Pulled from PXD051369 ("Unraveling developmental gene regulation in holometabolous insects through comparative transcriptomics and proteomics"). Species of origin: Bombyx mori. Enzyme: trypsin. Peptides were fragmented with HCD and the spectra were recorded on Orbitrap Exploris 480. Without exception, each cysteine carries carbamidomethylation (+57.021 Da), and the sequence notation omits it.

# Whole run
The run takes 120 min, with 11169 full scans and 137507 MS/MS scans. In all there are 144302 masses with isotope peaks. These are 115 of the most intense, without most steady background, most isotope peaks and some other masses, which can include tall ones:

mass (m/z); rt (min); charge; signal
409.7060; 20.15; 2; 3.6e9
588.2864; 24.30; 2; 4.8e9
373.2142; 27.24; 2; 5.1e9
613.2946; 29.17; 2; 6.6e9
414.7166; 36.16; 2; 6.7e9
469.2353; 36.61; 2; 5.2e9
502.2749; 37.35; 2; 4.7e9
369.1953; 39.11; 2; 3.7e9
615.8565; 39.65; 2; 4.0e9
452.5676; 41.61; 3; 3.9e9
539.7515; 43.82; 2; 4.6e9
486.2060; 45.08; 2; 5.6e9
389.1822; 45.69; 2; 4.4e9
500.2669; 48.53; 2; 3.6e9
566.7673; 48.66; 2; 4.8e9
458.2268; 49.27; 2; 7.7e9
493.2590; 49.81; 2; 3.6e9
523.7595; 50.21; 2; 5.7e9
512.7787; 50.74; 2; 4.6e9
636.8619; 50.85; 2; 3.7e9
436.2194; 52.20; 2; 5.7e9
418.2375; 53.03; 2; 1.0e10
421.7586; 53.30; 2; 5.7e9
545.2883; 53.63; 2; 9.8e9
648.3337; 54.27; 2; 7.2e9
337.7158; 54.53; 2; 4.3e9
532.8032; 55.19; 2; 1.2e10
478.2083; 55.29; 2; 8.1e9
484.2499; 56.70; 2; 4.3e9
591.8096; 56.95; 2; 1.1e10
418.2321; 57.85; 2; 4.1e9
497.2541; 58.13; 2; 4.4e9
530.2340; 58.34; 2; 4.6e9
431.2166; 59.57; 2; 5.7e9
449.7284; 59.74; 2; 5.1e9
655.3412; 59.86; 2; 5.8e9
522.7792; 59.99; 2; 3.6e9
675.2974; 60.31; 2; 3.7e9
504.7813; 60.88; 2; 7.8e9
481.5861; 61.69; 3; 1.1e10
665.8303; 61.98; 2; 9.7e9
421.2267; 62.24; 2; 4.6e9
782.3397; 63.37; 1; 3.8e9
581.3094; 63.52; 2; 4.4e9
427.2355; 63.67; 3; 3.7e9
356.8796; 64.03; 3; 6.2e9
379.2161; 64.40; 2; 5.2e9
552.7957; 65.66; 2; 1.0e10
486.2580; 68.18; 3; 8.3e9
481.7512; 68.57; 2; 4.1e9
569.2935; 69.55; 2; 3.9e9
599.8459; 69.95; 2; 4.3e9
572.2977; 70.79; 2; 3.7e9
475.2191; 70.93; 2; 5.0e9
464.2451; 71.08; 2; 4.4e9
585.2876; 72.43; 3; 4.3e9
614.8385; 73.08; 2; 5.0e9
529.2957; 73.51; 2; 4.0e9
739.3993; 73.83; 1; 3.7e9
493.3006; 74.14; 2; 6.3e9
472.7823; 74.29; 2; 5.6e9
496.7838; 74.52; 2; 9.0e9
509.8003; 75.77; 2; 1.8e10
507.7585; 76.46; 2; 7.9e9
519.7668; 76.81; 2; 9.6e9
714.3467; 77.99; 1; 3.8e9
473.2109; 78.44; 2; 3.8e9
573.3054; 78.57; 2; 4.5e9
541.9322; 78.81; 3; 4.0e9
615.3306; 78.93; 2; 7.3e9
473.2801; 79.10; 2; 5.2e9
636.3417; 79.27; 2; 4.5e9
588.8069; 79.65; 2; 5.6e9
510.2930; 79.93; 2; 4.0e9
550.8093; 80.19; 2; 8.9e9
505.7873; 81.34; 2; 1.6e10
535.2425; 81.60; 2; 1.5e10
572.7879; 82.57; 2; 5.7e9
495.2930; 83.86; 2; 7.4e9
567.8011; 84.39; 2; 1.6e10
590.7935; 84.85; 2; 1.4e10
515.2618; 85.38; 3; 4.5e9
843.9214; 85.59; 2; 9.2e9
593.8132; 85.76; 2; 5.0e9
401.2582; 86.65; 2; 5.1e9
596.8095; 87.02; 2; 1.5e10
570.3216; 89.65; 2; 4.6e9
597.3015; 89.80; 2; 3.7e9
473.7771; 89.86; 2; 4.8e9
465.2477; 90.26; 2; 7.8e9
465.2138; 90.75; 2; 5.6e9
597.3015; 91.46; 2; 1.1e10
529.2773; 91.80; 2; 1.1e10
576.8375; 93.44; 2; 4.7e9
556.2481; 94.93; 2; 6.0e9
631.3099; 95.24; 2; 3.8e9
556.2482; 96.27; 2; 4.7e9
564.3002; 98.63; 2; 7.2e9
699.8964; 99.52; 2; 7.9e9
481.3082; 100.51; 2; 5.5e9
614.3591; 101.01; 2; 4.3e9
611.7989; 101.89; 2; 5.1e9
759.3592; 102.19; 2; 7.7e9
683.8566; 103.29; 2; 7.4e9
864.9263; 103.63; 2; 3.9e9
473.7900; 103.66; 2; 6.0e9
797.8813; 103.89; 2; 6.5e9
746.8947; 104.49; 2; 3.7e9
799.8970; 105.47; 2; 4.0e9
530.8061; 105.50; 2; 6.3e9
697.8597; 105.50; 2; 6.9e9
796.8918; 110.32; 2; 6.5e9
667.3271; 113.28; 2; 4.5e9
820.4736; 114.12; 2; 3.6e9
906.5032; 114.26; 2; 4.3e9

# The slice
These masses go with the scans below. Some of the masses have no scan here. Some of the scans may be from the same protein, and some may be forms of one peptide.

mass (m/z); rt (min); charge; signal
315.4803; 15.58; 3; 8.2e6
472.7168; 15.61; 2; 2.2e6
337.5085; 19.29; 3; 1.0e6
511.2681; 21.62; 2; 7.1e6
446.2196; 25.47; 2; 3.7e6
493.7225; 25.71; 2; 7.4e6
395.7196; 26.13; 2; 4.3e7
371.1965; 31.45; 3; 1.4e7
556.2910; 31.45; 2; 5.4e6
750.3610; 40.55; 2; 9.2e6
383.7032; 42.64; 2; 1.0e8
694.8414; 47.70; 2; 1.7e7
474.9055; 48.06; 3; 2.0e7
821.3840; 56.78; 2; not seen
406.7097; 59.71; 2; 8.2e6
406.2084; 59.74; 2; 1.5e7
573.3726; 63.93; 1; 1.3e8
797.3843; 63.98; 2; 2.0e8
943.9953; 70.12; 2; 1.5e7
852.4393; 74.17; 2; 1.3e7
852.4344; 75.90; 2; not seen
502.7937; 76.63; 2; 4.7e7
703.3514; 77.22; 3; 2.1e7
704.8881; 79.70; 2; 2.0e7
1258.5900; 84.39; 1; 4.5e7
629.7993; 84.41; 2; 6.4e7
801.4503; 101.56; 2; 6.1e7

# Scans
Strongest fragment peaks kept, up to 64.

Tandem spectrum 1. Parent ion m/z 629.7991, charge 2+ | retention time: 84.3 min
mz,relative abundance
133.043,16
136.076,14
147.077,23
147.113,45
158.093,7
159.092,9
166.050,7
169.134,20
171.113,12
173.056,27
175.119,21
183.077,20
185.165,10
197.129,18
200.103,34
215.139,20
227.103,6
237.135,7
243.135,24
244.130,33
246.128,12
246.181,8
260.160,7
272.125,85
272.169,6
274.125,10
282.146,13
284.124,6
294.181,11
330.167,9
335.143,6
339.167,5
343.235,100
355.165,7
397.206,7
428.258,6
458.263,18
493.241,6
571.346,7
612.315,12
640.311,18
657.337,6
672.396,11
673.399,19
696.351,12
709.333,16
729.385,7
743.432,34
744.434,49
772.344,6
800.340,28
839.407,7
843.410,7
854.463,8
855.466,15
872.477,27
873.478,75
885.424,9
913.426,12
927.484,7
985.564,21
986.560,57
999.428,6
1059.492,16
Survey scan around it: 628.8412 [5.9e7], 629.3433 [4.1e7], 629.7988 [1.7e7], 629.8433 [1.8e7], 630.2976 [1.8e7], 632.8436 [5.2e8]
Identified fragments:
147.08,y2+
260.16,y3+
1059.49,y11+
200.10,b2+
839.41,b9+
999.43,b10+
183.08,b2-NH3+
133.04,C(cam) immonium
Top candidate: AQPPSGPGFCLGA
Certainty: 0.90

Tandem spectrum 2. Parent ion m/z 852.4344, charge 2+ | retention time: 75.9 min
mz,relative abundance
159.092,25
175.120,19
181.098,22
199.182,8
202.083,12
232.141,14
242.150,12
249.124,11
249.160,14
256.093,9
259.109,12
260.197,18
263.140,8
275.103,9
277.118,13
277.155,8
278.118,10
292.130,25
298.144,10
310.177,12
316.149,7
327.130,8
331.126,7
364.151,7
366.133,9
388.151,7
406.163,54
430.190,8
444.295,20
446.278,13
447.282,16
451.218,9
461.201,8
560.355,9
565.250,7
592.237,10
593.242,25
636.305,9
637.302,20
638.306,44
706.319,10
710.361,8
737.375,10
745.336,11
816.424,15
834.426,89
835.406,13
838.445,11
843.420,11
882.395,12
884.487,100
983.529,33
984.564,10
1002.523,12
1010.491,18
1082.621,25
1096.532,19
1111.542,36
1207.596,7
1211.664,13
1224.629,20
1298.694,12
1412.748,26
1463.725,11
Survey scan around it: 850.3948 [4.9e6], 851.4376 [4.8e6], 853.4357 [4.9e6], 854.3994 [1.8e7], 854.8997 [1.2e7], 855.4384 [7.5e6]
Identified fragments:
175.12,y1+
444.30,y4+
884.49,y8+
1082.62,y10+
1211.66,y11+
1298.69,y12+
1412.75,y13+
292.13,b2+
275.10,b2-NH3+
843.42,precursor-H2O++
316.15,SEV internal
331.13,NSE internal
Top candidate: YQNSEVVPVEN[Deamidated]GVIR
Certainty: 0.95

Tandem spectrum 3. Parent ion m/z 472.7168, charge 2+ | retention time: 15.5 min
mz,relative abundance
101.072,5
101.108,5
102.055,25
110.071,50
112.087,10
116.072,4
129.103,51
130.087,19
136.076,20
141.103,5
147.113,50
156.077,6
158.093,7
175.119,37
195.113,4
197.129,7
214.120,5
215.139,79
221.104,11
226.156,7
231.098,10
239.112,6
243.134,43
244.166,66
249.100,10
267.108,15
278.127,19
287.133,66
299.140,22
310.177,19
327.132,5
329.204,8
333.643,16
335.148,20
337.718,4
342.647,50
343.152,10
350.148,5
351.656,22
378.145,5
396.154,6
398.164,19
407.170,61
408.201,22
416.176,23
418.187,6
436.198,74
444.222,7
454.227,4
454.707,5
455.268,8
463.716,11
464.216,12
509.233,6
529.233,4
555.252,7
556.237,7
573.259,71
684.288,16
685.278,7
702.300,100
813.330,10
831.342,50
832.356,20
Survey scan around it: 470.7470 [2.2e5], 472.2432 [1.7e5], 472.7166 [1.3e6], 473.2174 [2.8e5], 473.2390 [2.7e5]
Identified fragments:
175.12,y1+
335.15,y2+
436.20,y3+
573.26,y4+
287.13,y4++
702.30,y5+
351.66,y5++
831.34,y6+
416.18,y6++
243.13,b2+
509.23,b4+
158.09,y1-NH3+
418.19,y3-H2O+
555.25,y4-H2O+
278.13,y4-H2O++
684.29,y5-H2O+
685.28,y5-NH3+
342.65,y5-H2O++
813.33,y6-H2O+
407.17,y6-H2O++
215.14,a2+
463.72,precursor-H2O++
221.10,HT-H2O internal
239.11,HT internal
249.10,EH-H2O internal
267.11,EH internal
396.15,EEH internal
102.06,E immonium
110.07,H immonium
112.09,R-NH3 immonium
464.22,precursor-H2O++ isotope
Top candidate: LEEHTCR
Certainty: 0.90
Runners-up: IEEHTCR, 0.05
The I/L forms fit the peaks equally well.

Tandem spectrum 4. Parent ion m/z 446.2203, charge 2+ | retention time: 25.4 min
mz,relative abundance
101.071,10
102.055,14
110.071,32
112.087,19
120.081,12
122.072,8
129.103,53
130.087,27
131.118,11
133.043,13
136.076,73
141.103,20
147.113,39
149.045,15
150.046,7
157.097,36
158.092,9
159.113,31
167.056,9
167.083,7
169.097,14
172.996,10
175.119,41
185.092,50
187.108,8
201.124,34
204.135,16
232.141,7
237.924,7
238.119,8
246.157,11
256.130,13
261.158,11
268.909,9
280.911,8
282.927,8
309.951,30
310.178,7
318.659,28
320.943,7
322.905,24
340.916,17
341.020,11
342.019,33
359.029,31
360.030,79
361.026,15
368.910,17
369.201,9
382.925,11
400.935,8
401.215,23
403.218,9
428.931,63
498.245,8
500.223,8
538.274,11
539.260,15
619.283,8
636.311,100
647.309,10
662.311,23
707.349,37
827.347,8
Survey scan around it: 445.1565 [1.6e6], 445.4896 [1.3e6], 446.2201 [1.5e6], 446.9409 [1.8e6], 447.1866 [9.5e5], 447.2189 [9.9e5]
Identified fragments:
175.12,y1+
539.26,y4+
636.31,y5+
318.66,y5++
707.35,y6+
185.09,b2+
256.13,b3+
158.09,y1-NH3+
619.28,y5-NH3+
167.08,b2-H2O+
238.12,b3-H2O+
157.10,a2+
112.09,R-NH3 immonium
136.08,Y immonium
Top candidate: SPAPNSYR
Certainty: 0.98

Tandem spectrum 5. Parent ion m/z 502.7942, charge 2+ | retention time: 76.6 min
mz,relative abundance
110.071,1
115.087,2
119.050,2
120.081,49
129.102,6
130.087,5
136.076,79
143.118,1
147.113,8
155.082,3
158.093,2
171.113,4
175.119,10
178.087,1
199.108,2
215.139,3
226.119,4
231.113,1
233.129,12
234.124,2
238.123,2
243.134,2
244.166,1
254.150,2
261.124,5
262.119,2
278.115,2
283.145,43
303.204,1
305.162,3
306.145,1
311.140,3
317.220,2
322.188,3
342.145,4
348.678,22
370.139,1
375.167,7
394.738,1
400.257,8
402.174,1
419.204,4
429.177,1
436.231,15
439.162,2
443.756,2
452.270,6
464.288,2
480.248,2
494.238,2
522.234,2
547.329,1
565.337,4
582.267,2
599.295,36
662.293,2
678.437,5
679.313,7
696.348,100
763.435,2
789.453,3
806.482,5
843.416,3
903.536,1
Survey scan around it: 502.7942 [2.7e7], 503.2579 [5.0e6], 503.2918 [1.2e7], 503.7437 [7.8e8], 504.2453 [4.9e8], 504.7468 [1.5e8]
Identified fragments:
147.11,y1+
317.22,y3+
464.29,y4+
565.34,y5+
806.48,y7+
903.54,y8+
452.27,y8++
199.11,b2+
129.10,y1-H2O+
130.09,y1-NH3+
547.33,y5-H2O+
789.45,y7-NH3+
394.74,y7-H2O++
443.76,y8-NH3++
171.11,a2+
120.08,F immonium
Top candidate: TPQITFGIK
Certainty: 0.99
Probably co-isolated: YFPYNFR, charge 2, m/z 503.74; its peaks: y1+ 175.12, b2+ 311.14, y2+ 322.19, y3+ 436.23, y4+ 599.30, y5+ 696.35, y6+ 843.42

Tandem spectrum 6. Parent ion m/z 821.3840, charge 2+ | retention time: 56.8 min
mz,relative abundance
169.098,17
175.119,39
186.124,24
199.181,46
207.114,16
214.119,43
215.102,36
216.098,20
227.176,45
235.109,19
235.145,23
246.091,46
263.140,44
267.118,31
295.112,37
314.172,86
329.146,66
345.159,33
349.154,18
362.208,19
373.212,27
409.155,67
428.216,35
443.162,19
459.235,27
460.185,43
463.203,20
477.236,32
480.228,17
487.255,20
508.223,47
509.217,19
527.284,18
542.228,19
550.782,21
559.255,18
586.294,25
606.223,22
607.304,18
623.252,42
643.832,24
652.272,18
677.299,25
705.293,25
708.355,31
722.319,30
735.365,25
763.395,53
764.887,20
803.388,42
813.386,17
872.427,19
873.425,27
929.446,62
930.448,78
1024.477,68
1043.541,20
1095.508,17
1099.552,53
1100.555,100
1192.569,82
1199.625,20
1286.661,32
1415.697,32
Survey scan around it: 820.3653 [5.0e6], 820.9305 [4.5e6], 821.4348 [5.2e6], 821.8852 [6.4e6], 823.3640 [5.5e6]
Identified fragments:
373.21,y3+
487.26,y4+
813.39,y6+
1024.48,y8+
1095.51,y9+
1192.57,y10+
235.11,b2+
349.15,b3+
207.11,a2+
Top candidate: FSNTPAPNYYNPEK
Certainty: 0.90

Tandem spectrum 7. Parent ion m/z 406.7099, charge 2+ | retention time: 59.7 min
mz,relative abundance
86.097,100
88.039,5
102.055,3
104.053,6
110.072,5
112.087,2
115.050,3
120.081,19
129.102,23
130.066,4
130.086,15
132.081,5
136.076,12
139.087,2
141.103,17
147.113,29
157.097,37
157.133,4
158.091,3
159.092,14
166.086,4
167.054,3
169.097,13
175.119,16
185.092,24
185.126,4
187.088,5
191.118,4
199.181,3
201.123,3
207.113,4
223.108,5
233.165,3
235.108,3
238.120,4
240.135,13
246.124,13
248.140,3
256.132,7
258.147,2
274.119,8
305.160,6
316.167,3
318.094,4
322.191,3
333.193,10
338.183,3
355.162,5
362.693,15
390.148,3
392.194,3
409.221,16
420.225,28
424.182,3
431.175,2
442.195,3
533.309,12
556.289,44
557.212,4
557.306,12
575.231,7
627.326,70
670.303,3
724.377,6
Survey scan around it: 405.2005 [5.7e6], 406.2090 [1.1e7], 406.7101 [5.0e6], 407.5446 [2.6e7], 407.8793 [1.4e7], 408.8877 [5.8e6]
Identified fragments:
175.12,y1+
322.19,y2+
409.22,y3+
556.29,y4+
627.33,y5+
724.38,y6+
362.69,y6++
185.09,b2+
256.13,b3+
158.09,y1-NH3+
305.16,y2-NH3+
392.19,y3-NH3+
238.12,b3-H2O+
157.10,a2+
316.17,PAF internal
112.09,R-NH3 immonium
120.08,F immonium
Top candidate: SPAFSFR with an M+1 precursor
Certainty: 0.99

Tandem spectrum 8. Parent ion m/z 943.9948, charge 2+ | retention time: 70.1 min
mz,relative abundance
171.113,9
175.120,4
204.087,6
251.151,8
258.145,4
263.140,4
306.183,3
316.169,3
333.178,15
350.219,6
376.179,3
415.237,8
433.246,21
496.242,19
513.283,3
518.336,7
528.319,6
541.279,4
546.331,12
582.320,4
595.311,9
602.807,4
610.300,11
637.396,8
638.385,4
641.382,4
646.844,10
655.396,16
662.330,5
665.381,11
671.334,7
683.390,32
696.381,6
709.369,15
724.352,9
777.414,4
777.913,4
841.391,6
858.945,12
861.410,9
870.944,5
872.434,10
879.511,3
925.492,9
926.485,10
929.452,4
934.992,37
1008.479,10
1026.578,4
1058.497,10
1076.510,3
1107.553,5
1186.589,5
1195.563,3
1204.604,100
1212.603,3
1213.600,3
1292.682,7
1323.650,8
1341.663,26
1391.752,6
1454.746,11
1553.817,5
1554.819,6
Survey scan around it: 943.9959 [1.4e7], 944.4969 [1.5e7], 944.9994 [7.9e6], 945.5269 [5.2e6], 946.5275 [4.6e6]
Identified fragments: none
Top candidate: not identified

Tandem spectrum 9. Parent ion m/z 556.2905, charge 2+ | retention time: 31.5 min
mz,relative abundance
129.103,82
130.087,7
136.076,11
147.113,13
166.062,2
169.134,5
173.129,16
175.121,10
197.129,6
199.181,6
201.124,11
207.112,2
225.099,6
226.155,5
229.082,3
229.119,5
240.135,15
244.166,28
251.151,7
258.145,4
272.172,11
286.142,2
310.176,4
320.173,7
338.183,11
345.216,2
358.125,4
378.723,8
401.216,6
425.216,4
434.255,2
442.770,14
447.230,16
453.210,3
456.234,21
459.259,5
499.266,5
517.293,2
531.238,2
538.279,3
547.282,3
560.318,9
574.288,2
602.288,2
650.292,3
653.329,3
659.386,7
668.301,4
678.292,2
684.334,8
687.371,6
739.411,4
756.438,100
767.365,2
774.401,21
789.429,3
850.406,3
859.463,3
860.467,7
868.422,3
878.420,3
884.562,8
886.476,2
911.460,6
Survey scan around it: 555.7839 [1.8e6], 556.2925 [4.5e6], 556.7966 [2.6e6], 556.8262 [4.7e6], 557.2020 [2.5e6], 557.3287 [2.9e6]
Identified fragments:
147.11,y1+
244.17,y2+
345.22,y3+
459.26,y4+
574.29,y5+
687.37,y6+
774.40,y7+
911.46,y8+
456.23,y8++
201.12,b2+
338.18,b3+
425.22,b4+
653.33,b6+
767.37,b7+
868.42,b8+
129.10,y1-H2O+
130.09,y1-NH3+
226.16,y2-H2O+
447.23,y8-H2O++
320.17,b3-H2O+
850.41,b8-H2O+
173.13,a2+
547.28,precursor-H2O++
453.21,HSLD internal
Top candidate: SLHSLDNTPK
Certainty: 0.99

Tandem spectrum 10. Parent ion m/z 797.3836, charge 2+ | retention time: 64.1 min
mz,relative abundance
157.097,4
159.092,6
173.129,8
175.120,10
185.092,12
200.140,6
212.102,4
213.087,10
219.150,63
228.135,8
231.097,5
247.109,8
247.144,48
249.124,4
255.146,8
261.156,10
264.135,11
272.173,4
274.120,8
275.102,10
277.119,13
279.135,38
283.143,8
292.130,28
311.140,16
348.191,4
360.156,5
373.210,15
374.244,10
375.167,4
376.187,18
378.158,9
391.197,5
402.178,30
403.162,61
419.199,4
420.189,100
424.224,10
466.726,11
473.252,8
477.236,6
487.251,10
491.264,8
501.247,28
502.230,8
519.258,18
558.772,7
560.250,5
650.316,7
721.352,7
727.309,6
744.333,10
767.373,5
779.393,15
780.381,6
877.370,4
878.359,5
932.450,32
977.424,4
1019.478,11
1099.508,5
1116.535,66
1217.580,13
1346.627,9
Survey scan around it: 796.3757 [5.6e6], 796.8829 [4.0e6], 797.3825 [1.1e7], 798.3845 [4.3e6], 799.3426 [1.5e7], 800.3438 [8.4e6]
Identified fragments:
373.21,y3+
487.25,y4+
650.32,y5+
721.35,y6+
932.45,y8+
466.73,y8++
1019.48,y9+
1116.54,y10+
558.77,y10++
1217.58,y11+
1346.63,y12+
247.14,b2+
376.19,b3+
477.24,b4+
1099.51,y10-NH3+
219.15,a2+
348.19,a3+
283.14,PNA internal
375.17,YNP internal
560.25,PNAYN internal
Top candidate: VFETPSPNAYNPEK with an M+1 precursor
Certainty: 0.99

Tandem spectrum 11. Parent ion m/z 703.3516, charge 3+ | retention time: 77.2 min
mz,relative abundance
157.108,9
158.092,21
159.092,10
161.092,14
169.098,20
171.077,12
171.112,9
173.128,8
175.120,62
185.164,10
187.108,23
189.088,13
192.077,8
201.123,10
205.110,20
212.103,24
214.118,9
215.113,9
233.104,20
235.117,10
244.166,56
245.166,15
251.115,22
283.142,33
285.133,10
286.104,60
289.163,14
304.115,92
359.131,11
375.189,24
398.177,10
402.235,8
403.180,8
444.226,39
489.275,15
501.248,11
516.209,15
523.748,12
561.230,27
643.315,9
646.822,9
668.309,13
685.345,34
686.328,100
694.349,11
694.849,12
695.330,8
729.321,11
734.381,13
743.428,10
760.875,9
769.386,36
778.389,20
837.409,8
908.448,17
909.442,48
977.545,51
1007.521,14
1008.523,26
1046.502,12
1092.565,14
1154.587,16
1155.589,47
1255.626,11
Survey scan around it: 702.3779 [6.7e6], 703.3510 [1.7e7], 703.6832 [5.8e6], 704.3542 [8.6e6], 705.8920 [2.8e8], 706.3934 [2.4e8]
Identified fragments:
244.17,y2+
402.24,y4+
743.43,y7+
977.55,y9+
489.28,y9++
1092.57,y10+
1255.63,y11+
769.39,y14++
189.09,b2+
304.12,b3+
403.18,b4+
760.88,y14-NH3++
171.08,b2-H2O+
286.10,b3-H2O+
161.09,a2+
375.19,a4+
283.14,APN internal
561.23,PNAYD internal
Top candidate: TSDVPAPNAYDPHLLDGTPK
Certainty: 0.99

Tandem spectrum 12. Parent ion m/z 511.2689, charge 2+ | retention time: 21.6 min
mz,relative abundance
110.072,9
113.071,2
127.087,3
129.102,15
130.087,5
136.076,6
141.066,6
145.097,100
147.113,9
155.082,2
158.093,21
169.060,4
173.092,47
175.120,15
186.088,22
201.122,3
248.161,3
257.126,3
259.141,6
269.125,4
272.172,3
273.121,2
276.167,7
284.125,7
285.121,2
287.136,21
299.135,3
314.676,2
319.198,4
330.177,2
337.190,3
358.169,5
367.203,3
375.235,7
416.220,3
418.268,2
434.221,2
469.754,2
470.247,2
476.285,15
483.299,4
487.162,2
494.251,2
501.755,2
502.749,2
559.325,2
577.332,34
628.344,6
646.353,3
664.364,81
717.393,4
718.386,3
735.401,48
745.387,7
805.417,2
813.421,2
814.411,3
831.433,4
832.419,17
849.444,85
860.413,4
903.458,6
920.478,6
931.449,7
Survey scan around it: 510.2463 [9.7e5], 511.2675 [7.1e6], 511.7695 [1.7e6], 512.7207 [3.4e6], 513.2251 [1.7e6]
Identified fragments:
175.12,y1+
276.17,y2+
375.24,y3+
476.29,y4+
577.33,y5+
664.36,y6+
735.40,y7+
849.44,y8+
920.48,y9+
173.09,b2+
287.14,b3+
358.17,b4+
158.09,y1-NH3+
559.33,y5-H2O+
646.35,y6-H2O+
717.39,y7-H2O+
831.43,y8-H2O+
832.42,y8-NH3+
416.22,y8-H2O++
903.46,y9-NH3+
155.08,b2-H2O+
269.13,b3-H2O+
145.10,a2+
259.14,a3+
330.18,a4+
186.09,AN internal
201.12,TV internal
257.13,ANA internal
273.12,NAS internal
Top candidate: TANASTTVTR
Certainty: 0.99

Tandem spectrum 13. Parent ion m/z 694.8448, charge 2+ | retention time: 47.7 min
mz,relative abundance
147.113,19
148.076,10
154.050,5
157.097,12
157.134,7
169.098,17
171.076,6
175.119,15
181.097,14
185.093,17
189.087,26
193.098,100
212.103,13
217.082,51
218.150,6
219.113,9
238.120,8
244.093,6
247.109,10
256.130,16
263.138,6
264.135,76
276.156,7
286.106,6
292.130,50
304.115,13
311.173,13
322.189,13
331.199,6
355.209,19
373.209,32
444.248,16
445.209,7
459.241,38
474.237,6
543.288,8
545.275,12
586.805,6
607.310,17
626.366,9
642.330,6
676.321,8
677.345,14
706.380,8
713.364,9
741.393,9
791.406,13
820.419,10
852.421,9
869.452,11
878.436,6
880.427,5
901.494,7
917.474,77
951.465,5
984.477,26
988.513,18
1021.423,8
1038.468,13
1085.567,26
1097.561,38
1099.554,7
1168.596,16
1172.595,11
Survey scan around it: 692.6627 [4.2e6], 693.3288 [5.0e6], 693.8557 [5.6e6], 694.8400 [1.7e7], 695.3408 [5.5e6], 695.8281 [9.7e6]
Identified fragments:
147.11,y1+
276.16,y2+
373.21,y3+
444.25,y4+
607.31,y5+
706.38,y6+
820.42,y7+
917.47,y8+
459.24,y8++
988.51,y9+
1085.57,y10+
543.29,y10++
1172.60,y11+
586.81,y11++
217.08,b2+
304.12,b3+
286.11,b3-H2O+
189.09,a2+
238.12,SPA-H2O internal
256.13,SPA internal
311.17,PNV internal
474.24,PNVY internal
545.28,PNVYA internal
642.33,PAPNVY internal
Top candidate: SESPAPNVYAPEK
Certainty: 0.90

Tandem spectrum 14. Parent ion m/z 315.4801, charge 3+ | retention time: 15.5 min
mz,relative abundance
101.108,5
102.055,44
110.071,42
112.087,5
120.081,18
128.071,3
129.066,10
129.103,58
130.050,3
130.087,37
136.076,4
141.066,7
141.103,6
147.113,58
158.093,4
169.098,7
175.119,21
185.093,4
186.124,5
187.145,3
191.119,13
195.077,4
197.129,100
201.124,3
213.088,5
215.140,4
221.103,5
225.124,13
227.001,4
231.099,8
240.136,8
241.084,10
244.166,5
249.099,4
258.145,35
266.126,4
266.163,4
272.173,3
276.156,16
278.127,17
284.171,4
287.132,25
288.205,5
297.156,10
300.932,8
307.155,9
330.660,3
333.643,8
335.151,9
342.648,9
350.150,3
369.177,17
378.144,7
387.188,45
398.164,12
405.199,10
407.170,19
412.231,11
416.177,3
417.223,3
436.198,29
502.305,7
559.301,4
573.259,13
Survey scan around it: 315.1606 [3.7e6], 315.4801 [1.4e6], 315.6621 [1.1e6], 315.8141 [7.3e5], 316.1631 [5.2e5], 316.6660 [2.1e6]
The same neutral mass as scan 3, at another charge and at about the same time. Recurring here: that scan's y1+, y2+, y3+, y4+, y4++ and y6++.
Identified fragments:
175.12,y1+
335.15,y2+
436.20,y3+
573.26,y4+
287.13,y4++
416.18,y6++
158.09,y1-NH3+
278.13,y4-H2O++
342.65,y5-H2O++
407.17,y6-H2O++
225.12,b2-H2O+
215.14,a2+
102.06,E immonium
110.07,H immonium
112.09,R-NH3 immonium
Top candidate: LEEHTCR
Certainty: 0.90
Runners-up: IEEHTCR, 0.05
The I/L forms fit the peaks equally well.

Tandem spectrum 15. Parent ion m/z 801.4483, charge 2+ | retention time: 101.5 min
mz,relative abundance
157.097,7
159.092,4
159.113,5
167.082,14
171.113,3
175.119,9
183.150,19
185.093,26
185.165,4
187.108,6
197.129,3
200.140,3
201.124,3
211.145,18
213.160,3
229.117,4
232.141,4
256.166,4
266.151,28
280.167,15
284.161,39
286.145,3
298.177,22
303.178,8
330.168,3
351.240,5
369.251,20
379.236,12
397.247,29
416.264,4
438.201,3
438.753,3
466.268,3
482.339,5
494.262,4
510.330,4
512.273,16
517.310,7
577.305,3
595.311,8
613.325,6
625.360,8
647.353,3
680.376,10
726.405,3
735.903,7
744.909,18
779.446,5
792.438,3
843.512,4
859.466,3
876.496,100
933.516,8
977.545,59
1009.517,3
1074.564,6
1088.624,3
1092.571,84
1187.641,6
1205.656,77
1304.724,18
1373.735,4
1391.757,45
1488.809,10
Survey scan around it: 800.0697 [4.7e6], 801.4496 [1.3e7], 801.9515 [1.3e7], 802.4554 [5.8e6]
Identified fragments:
175.12,y1+
232.14,y2+
303.18,y3+
416.26,y4+
517.31,y5+
680.38,y6+
779.45,y7+
876.50,y8+
438.75,y8++
977.55,y9+
1092.57,y10+
1205.66,y11+
1304.72,y12+
1391.76,y13+
1488.81,y14+
744.91,y14++
211.15,b2+
298.18,b3+
397.25,b4+
510.33,b5+
625.36,b6+
726.41,b7+
859.47,y8-NH3+
1074.56,y10-H2O+
1187.64,y11-H2O+
1373.74,y13-H2O+
735.90,y14-H2O++
280.17,b3-H2O+
379.24,b4-H2O+
183.15,a2+
369.25,a4+
482.34,a5+
792.44,precursor-H2O++
157.10,PS-CO internal
159.11,SV-CO internal
167.08,PS-H2O internal
185.09,PS internal
185.17,VL-CO internal
187.11,SV internal
197.13,PV internal
201.12,LD-CO internal
213.16,VL internal
229.12,LD internal
266.15,PSV-H2O internal
284.16,PSV internal
330.17,LDT internal
512.27,PSVLD internal
613.33,PSVLDT internal
Top candidate: IPSVLDTPVYTIAGR
Certainty: 0.99

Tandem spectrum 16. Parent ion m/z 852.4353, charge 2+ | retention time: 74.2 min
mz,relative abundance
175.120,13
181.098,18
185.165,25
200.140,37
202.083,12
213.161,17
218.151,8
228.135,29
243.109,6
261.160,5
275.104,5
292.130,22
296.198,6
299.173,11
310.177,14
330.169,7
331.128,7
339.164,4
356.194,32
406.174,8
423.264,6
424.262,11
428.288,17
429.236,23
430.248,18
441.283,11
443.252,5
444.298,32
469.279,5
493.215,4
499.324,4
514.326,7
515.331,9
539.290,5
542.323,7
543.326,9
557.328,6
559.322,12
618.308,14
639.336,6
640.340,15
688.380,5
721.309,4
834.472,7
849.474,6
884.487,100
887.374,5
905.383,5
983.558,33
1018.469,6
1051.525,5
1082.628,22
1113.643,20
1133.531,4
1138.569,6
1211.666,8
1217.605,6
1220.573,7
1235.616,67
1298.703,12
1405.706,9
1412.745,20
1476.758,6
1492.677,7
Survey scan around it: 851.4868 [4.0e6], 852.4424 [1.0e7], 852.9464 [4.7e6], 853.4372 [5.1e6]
Same precursor as scan 2, but 2 min earlier. Recurring here: that scan's b2+, y1+, y4+, y8+, y10+, y11+, y12+ and y13+.
Identified fragments:
175.12,y1+
444.30,y4+
559.32,y5+
884.49,y8+
983.56,y9+
1082.63,y10+
1211.67,y11+
1298.70,y12+
1412.75,y13+
292.13,b2+
406.17,b3+
275.10,b2-NH3+
296.20,VVP internal
331.13,NSE internal
Top candidate: YQNSEVVPVEN[Deamidated]GVIR
Certainty: 0.99

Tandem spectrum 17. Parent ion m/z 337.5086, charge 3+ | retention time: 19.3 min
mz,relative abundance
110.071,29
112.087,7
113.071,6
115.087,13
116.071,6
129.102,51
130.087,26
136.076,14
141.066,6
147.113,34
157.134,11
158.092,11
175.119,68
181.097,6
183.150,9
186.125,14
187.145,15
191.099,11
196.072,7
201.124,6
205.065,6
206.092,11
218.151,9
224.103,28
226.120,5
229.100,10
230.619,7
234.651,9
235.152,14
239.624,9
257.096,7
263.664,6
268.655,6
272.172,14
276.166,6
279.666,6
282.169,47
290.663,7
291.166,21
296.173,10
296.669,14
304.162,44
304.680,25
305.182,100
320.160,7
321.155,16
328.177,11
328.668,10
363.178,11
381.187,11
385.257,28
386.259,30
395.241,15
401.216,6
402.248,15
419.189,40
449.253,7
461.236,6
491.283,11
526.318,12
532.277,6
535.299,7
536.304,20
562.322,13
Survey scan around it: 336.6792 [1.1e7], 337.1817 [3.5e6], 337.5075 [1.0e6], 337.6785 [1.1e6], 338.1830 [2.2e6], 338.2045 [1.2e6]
Identified fragments:
175.12,y1+
304.16,y2+
419.19,y3+
532.28,y4+
381.19,b3+
191.10,b3++
239.62,b4++
158.09,y1-NH3+
363.18,b3-H2O+
230.62,b4-H2O++
110.07,H immonium
112.09,R-NH3 immonium
Top candidate: HKDPIDER with an M+1 precursor
Certainty: 0.98

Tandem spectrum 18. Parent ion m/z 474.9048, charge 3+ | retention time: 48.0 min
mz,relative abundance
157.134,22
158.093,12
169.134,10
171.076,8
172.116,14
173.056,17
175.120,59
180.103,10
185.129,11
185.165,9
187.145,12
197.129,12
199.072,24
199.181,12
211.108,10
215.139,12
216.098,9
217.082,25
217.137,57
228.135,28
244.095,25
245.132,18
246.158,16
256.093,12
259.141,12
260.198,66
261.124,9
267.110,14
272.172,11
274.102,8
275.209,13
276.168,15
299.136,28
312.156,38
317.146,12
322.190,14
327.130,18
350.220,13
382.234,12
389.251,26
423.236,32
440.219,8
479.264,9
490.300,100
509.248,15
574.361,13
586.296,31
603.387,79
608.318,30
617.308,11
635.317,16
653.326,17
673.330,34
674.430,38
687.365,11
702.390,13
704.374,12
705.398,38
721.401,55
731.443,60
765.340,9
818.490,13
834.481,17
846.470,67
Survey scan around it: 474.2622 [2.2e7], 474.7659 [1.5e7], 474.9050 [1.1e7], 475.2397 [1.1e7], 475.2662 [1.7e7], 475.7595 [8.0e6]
Identified fragments:
175.12,y1+
322.19,y2+
423.24,y3+
586.30,y4+
673.33,y5+
350.22,b3+
479.26,b4+
653.33,b6+
158.09,y1-NH3+
635.32,b6-H2O+
185.17,a2+
Top candidate: VLHESSPSYTFR
Certainty: 0.99
Probably co-isolated: TDGALTITR, charge 2, m/z 474.26; its peaks: b2+ 217.08, b3+ 274.10, y2+ 276.17, y3+ 389.25, y4+ 490.30, y5+ 603.39, y7+ 731.44, y8+ 846.47

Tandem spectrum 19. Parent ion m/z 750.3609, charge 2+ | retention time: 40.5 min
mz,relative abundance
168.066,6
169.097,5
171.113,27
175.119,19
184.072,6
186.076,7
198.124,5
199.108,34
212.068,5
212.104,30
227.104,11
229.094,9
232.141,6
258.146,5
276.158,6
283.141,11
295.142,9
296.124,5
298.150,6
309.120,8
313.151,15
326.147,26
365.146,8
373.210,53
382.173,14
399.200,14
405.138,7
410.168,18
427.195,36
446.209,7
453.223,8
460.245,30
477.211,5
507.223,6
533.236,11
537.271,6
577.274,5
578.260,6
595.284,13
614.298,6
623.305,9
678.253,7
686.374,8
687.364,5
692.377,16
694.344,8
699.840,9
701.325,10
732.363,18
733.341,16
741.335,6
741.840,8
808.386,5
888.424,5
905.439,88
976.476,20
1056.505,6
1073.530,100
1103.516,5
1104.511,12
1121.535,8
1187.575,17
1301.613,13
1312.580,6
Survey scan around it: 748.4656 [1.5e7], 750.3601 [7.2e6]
Identified fragments:
276.16,y2+
373.21,y3+
460.25,y4+
623.31,y5+
694.34,y6+
808.39,y7+
905.44,y8+
453.22,y8++
976.48,y9+
1073.53,y10+
537.27,y10++
1187.58,y11+
1301.61,y12+
699.84,y13++
199.11,b2+
313.15,b3+
427.20,b4+
595.28,b6+
258.15,y2-H2O+
1056.51,y10-NH3+
295.14,b3-H2O+
296.12,b3-NH3+
410.17,b4-NH3+
507.22,b5-NH3+
577.27,b6-H2O+
578.26,b6-NH3+
171.11,a2+
399.20,a4+
169.10,PA internal
212.10,PN internal
227.10,PE internal
229.09,NN internal
283.14,NPA internal
326.15,PNN internal
533.24,PNAYS internal
614.30,PAPNAY internal
Top candidate: TPNNPAPNAYSPEK
Certainty: 0.99

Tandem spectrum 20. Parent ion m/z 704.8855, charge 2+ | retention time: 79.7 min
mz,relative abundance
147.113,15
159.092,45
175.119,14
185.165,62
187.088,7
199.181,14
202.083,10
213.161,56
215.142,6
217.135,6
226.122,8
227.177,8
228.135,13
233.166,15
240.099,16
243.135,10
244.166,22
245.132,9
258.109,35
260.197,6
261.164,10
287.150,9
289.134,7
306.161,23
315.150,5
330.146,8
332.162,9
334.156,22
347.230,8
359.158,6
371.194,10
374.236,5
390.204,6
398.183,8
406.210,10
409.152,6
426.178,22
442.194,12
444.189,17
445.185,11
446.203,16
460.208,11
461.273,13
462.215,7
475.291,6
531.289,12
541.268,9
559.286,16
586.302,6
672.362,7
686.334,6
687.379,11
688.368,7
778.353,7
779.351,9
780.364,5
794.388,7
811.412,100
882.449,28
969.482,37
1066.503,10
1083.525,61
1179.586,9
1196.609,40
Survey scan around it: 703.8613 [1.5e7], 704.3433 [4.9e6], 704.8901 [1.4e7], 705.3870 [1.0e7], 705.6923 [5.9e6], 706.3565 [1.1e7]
Identified fragments:
175.12,y1+
586.30,y4+
811.41,y6+
406.21,y6++
882.45,y7+
969.48,y8+
1083.53,y9+
1196.61,y10+
213.16,b2+
794.39,y6-NH3+
1066.50,y9-NH3+
1179.59,y10-NH3+
185.17,a2+
199.18,LL-CO internal
202.08,NS internal
226.12,PQ internal
227.18,LL internal
228.14,LN internal
Top candidate: VLLNSAPQYTFR
Certainty: 0.99

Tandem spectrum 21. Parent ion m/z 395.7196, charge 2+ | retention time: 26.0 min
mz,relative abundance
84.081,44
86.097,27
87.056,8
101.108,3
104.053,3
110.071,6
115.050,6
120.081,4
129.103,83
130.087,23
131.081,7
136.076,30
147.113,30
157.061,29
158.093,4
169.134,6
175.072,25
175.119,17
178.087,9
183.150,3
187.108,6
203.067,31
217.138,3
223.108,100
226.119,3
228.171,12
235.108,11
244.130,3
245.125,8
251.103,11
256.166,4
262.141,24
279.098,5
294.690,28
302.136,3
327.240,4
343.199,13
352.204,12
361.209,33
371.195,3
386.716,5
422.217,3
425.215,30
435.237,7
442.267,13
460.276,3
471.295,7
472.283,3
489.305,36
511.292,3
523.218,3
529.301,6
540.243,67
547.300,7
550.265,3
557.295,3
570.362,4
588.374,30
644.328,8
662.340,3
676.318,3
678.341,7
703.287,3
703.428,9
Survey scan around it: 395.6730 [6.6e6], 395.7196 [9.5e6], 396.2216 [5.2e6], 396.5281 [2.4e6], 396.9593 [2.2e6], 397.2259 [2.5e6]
Identified fragments:
147.11,y1+
262.14,y2+
361.21,y3+
460.28,y4+
588.37,y5+
294.69,y5++
352.20,y6++
203.07,b2+
529.30,b5+
644.33,b6+
129.10,y1-H2O+
130.09,y1-NH3+
244.13,y2-H2O+
343.20,y3-H2O+
442.27,y4-H2O+
570.36,y5-H2O+
511.29,b5-H2O+
175.07,a2+
386.72,precursor-H2O++
327.24,KVV internal
84.08,K-NH3 immonium
101.11,K immonium
Top candidate: SDKVVDK
Certainty: 0.70

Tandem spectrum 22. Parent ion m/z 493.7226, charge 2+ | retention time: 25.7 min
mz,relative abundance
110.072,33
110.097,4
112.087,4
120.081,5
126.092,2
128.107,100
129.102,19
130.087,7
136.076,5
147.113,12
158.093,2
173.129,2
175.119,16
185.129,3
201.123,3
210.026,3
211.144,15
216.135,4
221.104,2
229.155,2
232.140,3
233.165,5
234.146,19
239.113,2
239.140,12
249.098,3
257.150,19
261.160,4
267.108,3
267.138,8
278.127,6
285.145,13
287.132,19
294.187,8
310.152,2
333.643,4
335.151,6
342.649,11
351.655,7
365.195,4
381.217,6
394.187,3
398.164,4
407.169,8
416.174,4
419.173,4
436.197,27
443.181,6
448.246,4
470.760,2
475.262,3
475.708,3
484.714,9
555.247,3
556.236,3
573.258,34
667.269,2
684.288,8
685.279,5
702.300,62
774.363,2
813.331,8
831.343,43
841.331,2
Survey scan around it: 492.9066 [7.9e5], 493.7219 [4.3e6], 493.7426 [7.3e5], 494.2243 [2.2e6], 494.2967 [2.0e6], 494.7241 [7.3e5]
Against scan 3, this peptide measures about 42.01 Da heavier. Recurring here: that scan's y2+, y3+, y4+, y4++, y5+, y5++, y6+ and y6++. Moved by the same mass: scan 3's b2+ to 285.15.
Identified fragments:
175.12,y1+
335.15,y2+
436.20,y3+
573.26,y4+
287.13,y4++
702.30,y5+
351.66,y5++
831.34,y6+
416.17,y6++
285.15,b2+
158.09,y1-NH3+
419.17,y3-NH3+
555.25,y4-H2O+
556.24,y4-NH3+
278.13,y4-H2O++
684.29,y5-H2O+
685.28,y5-NH3+
342.65,y5-H2O++
813.33,y6-H2O+
407.17,y6-H2O++
267.14,b2-H2O+
128.11,a1+
257.15,a2+
484.71,precursor-H2O++
221.10,HT-H2O internal
239.11,HT internal
249.10,EH-H2O internal
267.11,EH internal
110.07,H immonium
112.09,R-NH3 immonium
Top candidate: [Acetyl]-LEEHTCR
Certainty: 0.80
Runners-up: [Acetyl]-IEEHTCR, 0.10
The I/L forms fit the peaks equally well.

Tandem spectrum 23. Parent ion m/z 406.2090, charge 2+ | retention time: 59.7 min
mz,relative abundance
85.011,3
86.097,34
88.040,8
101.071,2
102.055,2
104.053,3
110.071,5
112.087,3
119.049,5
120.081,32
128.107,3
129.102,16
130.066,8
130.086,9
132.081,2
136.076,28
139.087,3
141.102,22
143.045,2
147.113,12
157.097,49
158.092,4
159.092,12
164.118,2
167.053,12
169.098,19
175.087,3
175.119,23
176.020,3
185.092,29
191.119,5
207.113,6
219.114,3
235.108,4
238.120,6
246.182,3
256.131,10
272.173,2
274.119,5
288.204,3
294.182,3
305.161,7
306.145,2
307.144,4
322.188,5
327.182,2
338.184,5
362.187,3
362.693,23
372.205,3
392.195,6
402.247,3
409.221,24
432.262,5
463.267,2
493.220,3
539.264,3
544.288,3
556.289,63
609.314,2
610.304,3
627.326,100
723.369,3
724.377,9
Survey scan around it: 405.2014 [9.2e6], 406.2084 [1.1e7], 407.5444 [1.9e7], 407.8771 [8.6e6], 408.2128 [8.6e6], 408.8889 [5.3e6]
Identified fragments:
175.12,y1+
322.19,y2+
409.22,y3+
556.29,y4+
627.33,y5+
724.38,y6+
362.69,y6++
185.09,b2+
256.13,b3+
158.09,y1-NH3+
305.16,y2-NH3+
392.20,y3-NH3+
539.26,y4-NH3+
609.31,y5-H2O+
610.30,y5-NH3+
238.12,b3-H2O+
157.10,a2+
141.10,PA-CO internal
169.10,PA internal
191.12,AF-CO internal
207.11,FS-CO internal
219.11,AF internal
235.11,FS internal
306.15,AFS internal
112.09,R-NH3 immonium
120.08,F immonium
Top candidate: SPAFSFR
Certainty: 0.99

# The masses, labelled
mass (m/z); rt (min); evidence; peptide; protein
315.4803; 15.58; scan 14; LEEHTCR; BmGlcNAcase2
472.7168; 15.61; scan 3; LEEHTCR; BmGlcNAcase2
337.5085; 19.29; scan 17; HKDPIDER with an M+1 precursor; Uncharacterized protein (A0A8R2QXQ3)
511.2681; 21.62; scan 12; TANASTTVTR; Uncharacterized protein (A0A8R2QXQ3)
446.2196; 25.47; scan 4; SPAPNSYR; Uncharacterized protein (A0A8R2QXQ3)
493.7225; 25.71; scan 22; [Acetyl]-LEEHTCR (I or L uncertain); BmGlcNAcase2
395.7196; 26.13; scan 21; SDKVVDK (uncertain); -
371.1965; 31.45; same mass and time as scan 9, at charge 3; SLHSLDNTPK; Uncharacterized protein (A0A8R2QXQ3)
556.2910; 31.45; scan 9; SLHSLDNTPK; Uncharacterized protein (A0A8R2QXQ3)
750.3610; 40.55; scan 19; TPNNPAPNAYSPEK; Uncharacterized protein (A0A8R2QXQ3)
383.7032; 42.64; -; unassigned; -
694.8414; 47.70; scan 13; SESPAPNVYAPEK; Uncharacterized protein (A0A8R2QXQ3)
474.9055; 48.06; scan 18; VLHESSPSYTFR; Uncharacterized protein (A0A8R2QXQ3)
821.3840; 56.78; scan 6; FSNTPAPNYYNPEK; Uncharacterized protein (A0A8R2QXQ3)
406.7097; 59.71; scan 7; SPAFSFR with an M+1 precursor; Uncharacterized protein (A0A8R2QXQ3)
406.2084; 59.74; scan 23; SPAFSFR; Uncharacterized protein (A0A8R2QXQ3)
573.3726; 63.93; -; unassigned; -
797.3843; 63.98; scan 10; VFETPSPNAYNPEK with an M+1 precursor; Uncharacterized protein (A0A8R2QXQ3)
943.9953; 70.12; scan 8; unassigned; -
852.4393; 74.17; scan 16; YQNSEVVPVEN[Deamidated]GVIR; Uncharacterized protein (A0A8R2QXQ3)
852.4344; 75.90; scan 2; YQNSEVVPVEN[Deamidated]GVIR; Uncharacterized protein (A0A8R2QXQ3)
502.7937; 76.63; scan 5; TPQITFGIK; Uncharacterized protein (A0A8R2QXQ3)
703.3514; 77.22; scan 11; TSDVPAPNAYDPHLLDGTPK; Uncharacterized protein (A0A8R2QXQ3)
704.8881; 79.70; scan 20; VLLNSAPQYTFR; Uncharacterized protein (A0A8R2QXQ3)
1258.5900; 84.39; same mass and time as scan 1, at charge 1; AQPPSGPGFCLGA; BmGlcNAcase2
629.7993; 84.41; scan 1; AQPPSGPGFCLGA; BmGlcNAcase2
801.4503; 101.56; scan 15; IPSVLDTPVYTIAGR; Uncharacterized protein (A0A8R2QXQ3)

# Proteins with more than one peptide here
- Scans 1, 3, 14 and 22: 2 peptides of Beta-hexosaminidase (BmGlcNAcase2, A4PHN7). These scans cover residues 510-516 and 524-536 of its 536 residues.
- Scans 2, 4, 5, 6, 7, 9, 10, 11, 12, 13, 15, 16, 17, 18, 19, 20 and 23: 15 peptides of Uncharacterized protein (A0A8R2QXQ3). These scans cover residues 315-321, 452-463, 472-494, 883-902, 985-998, 1021-1034, 1057-1070, 1110-1121, 1155-1162, 1201-1223, 1250-1258, 1390-1404 and 1485-1494 of its 1507 residues.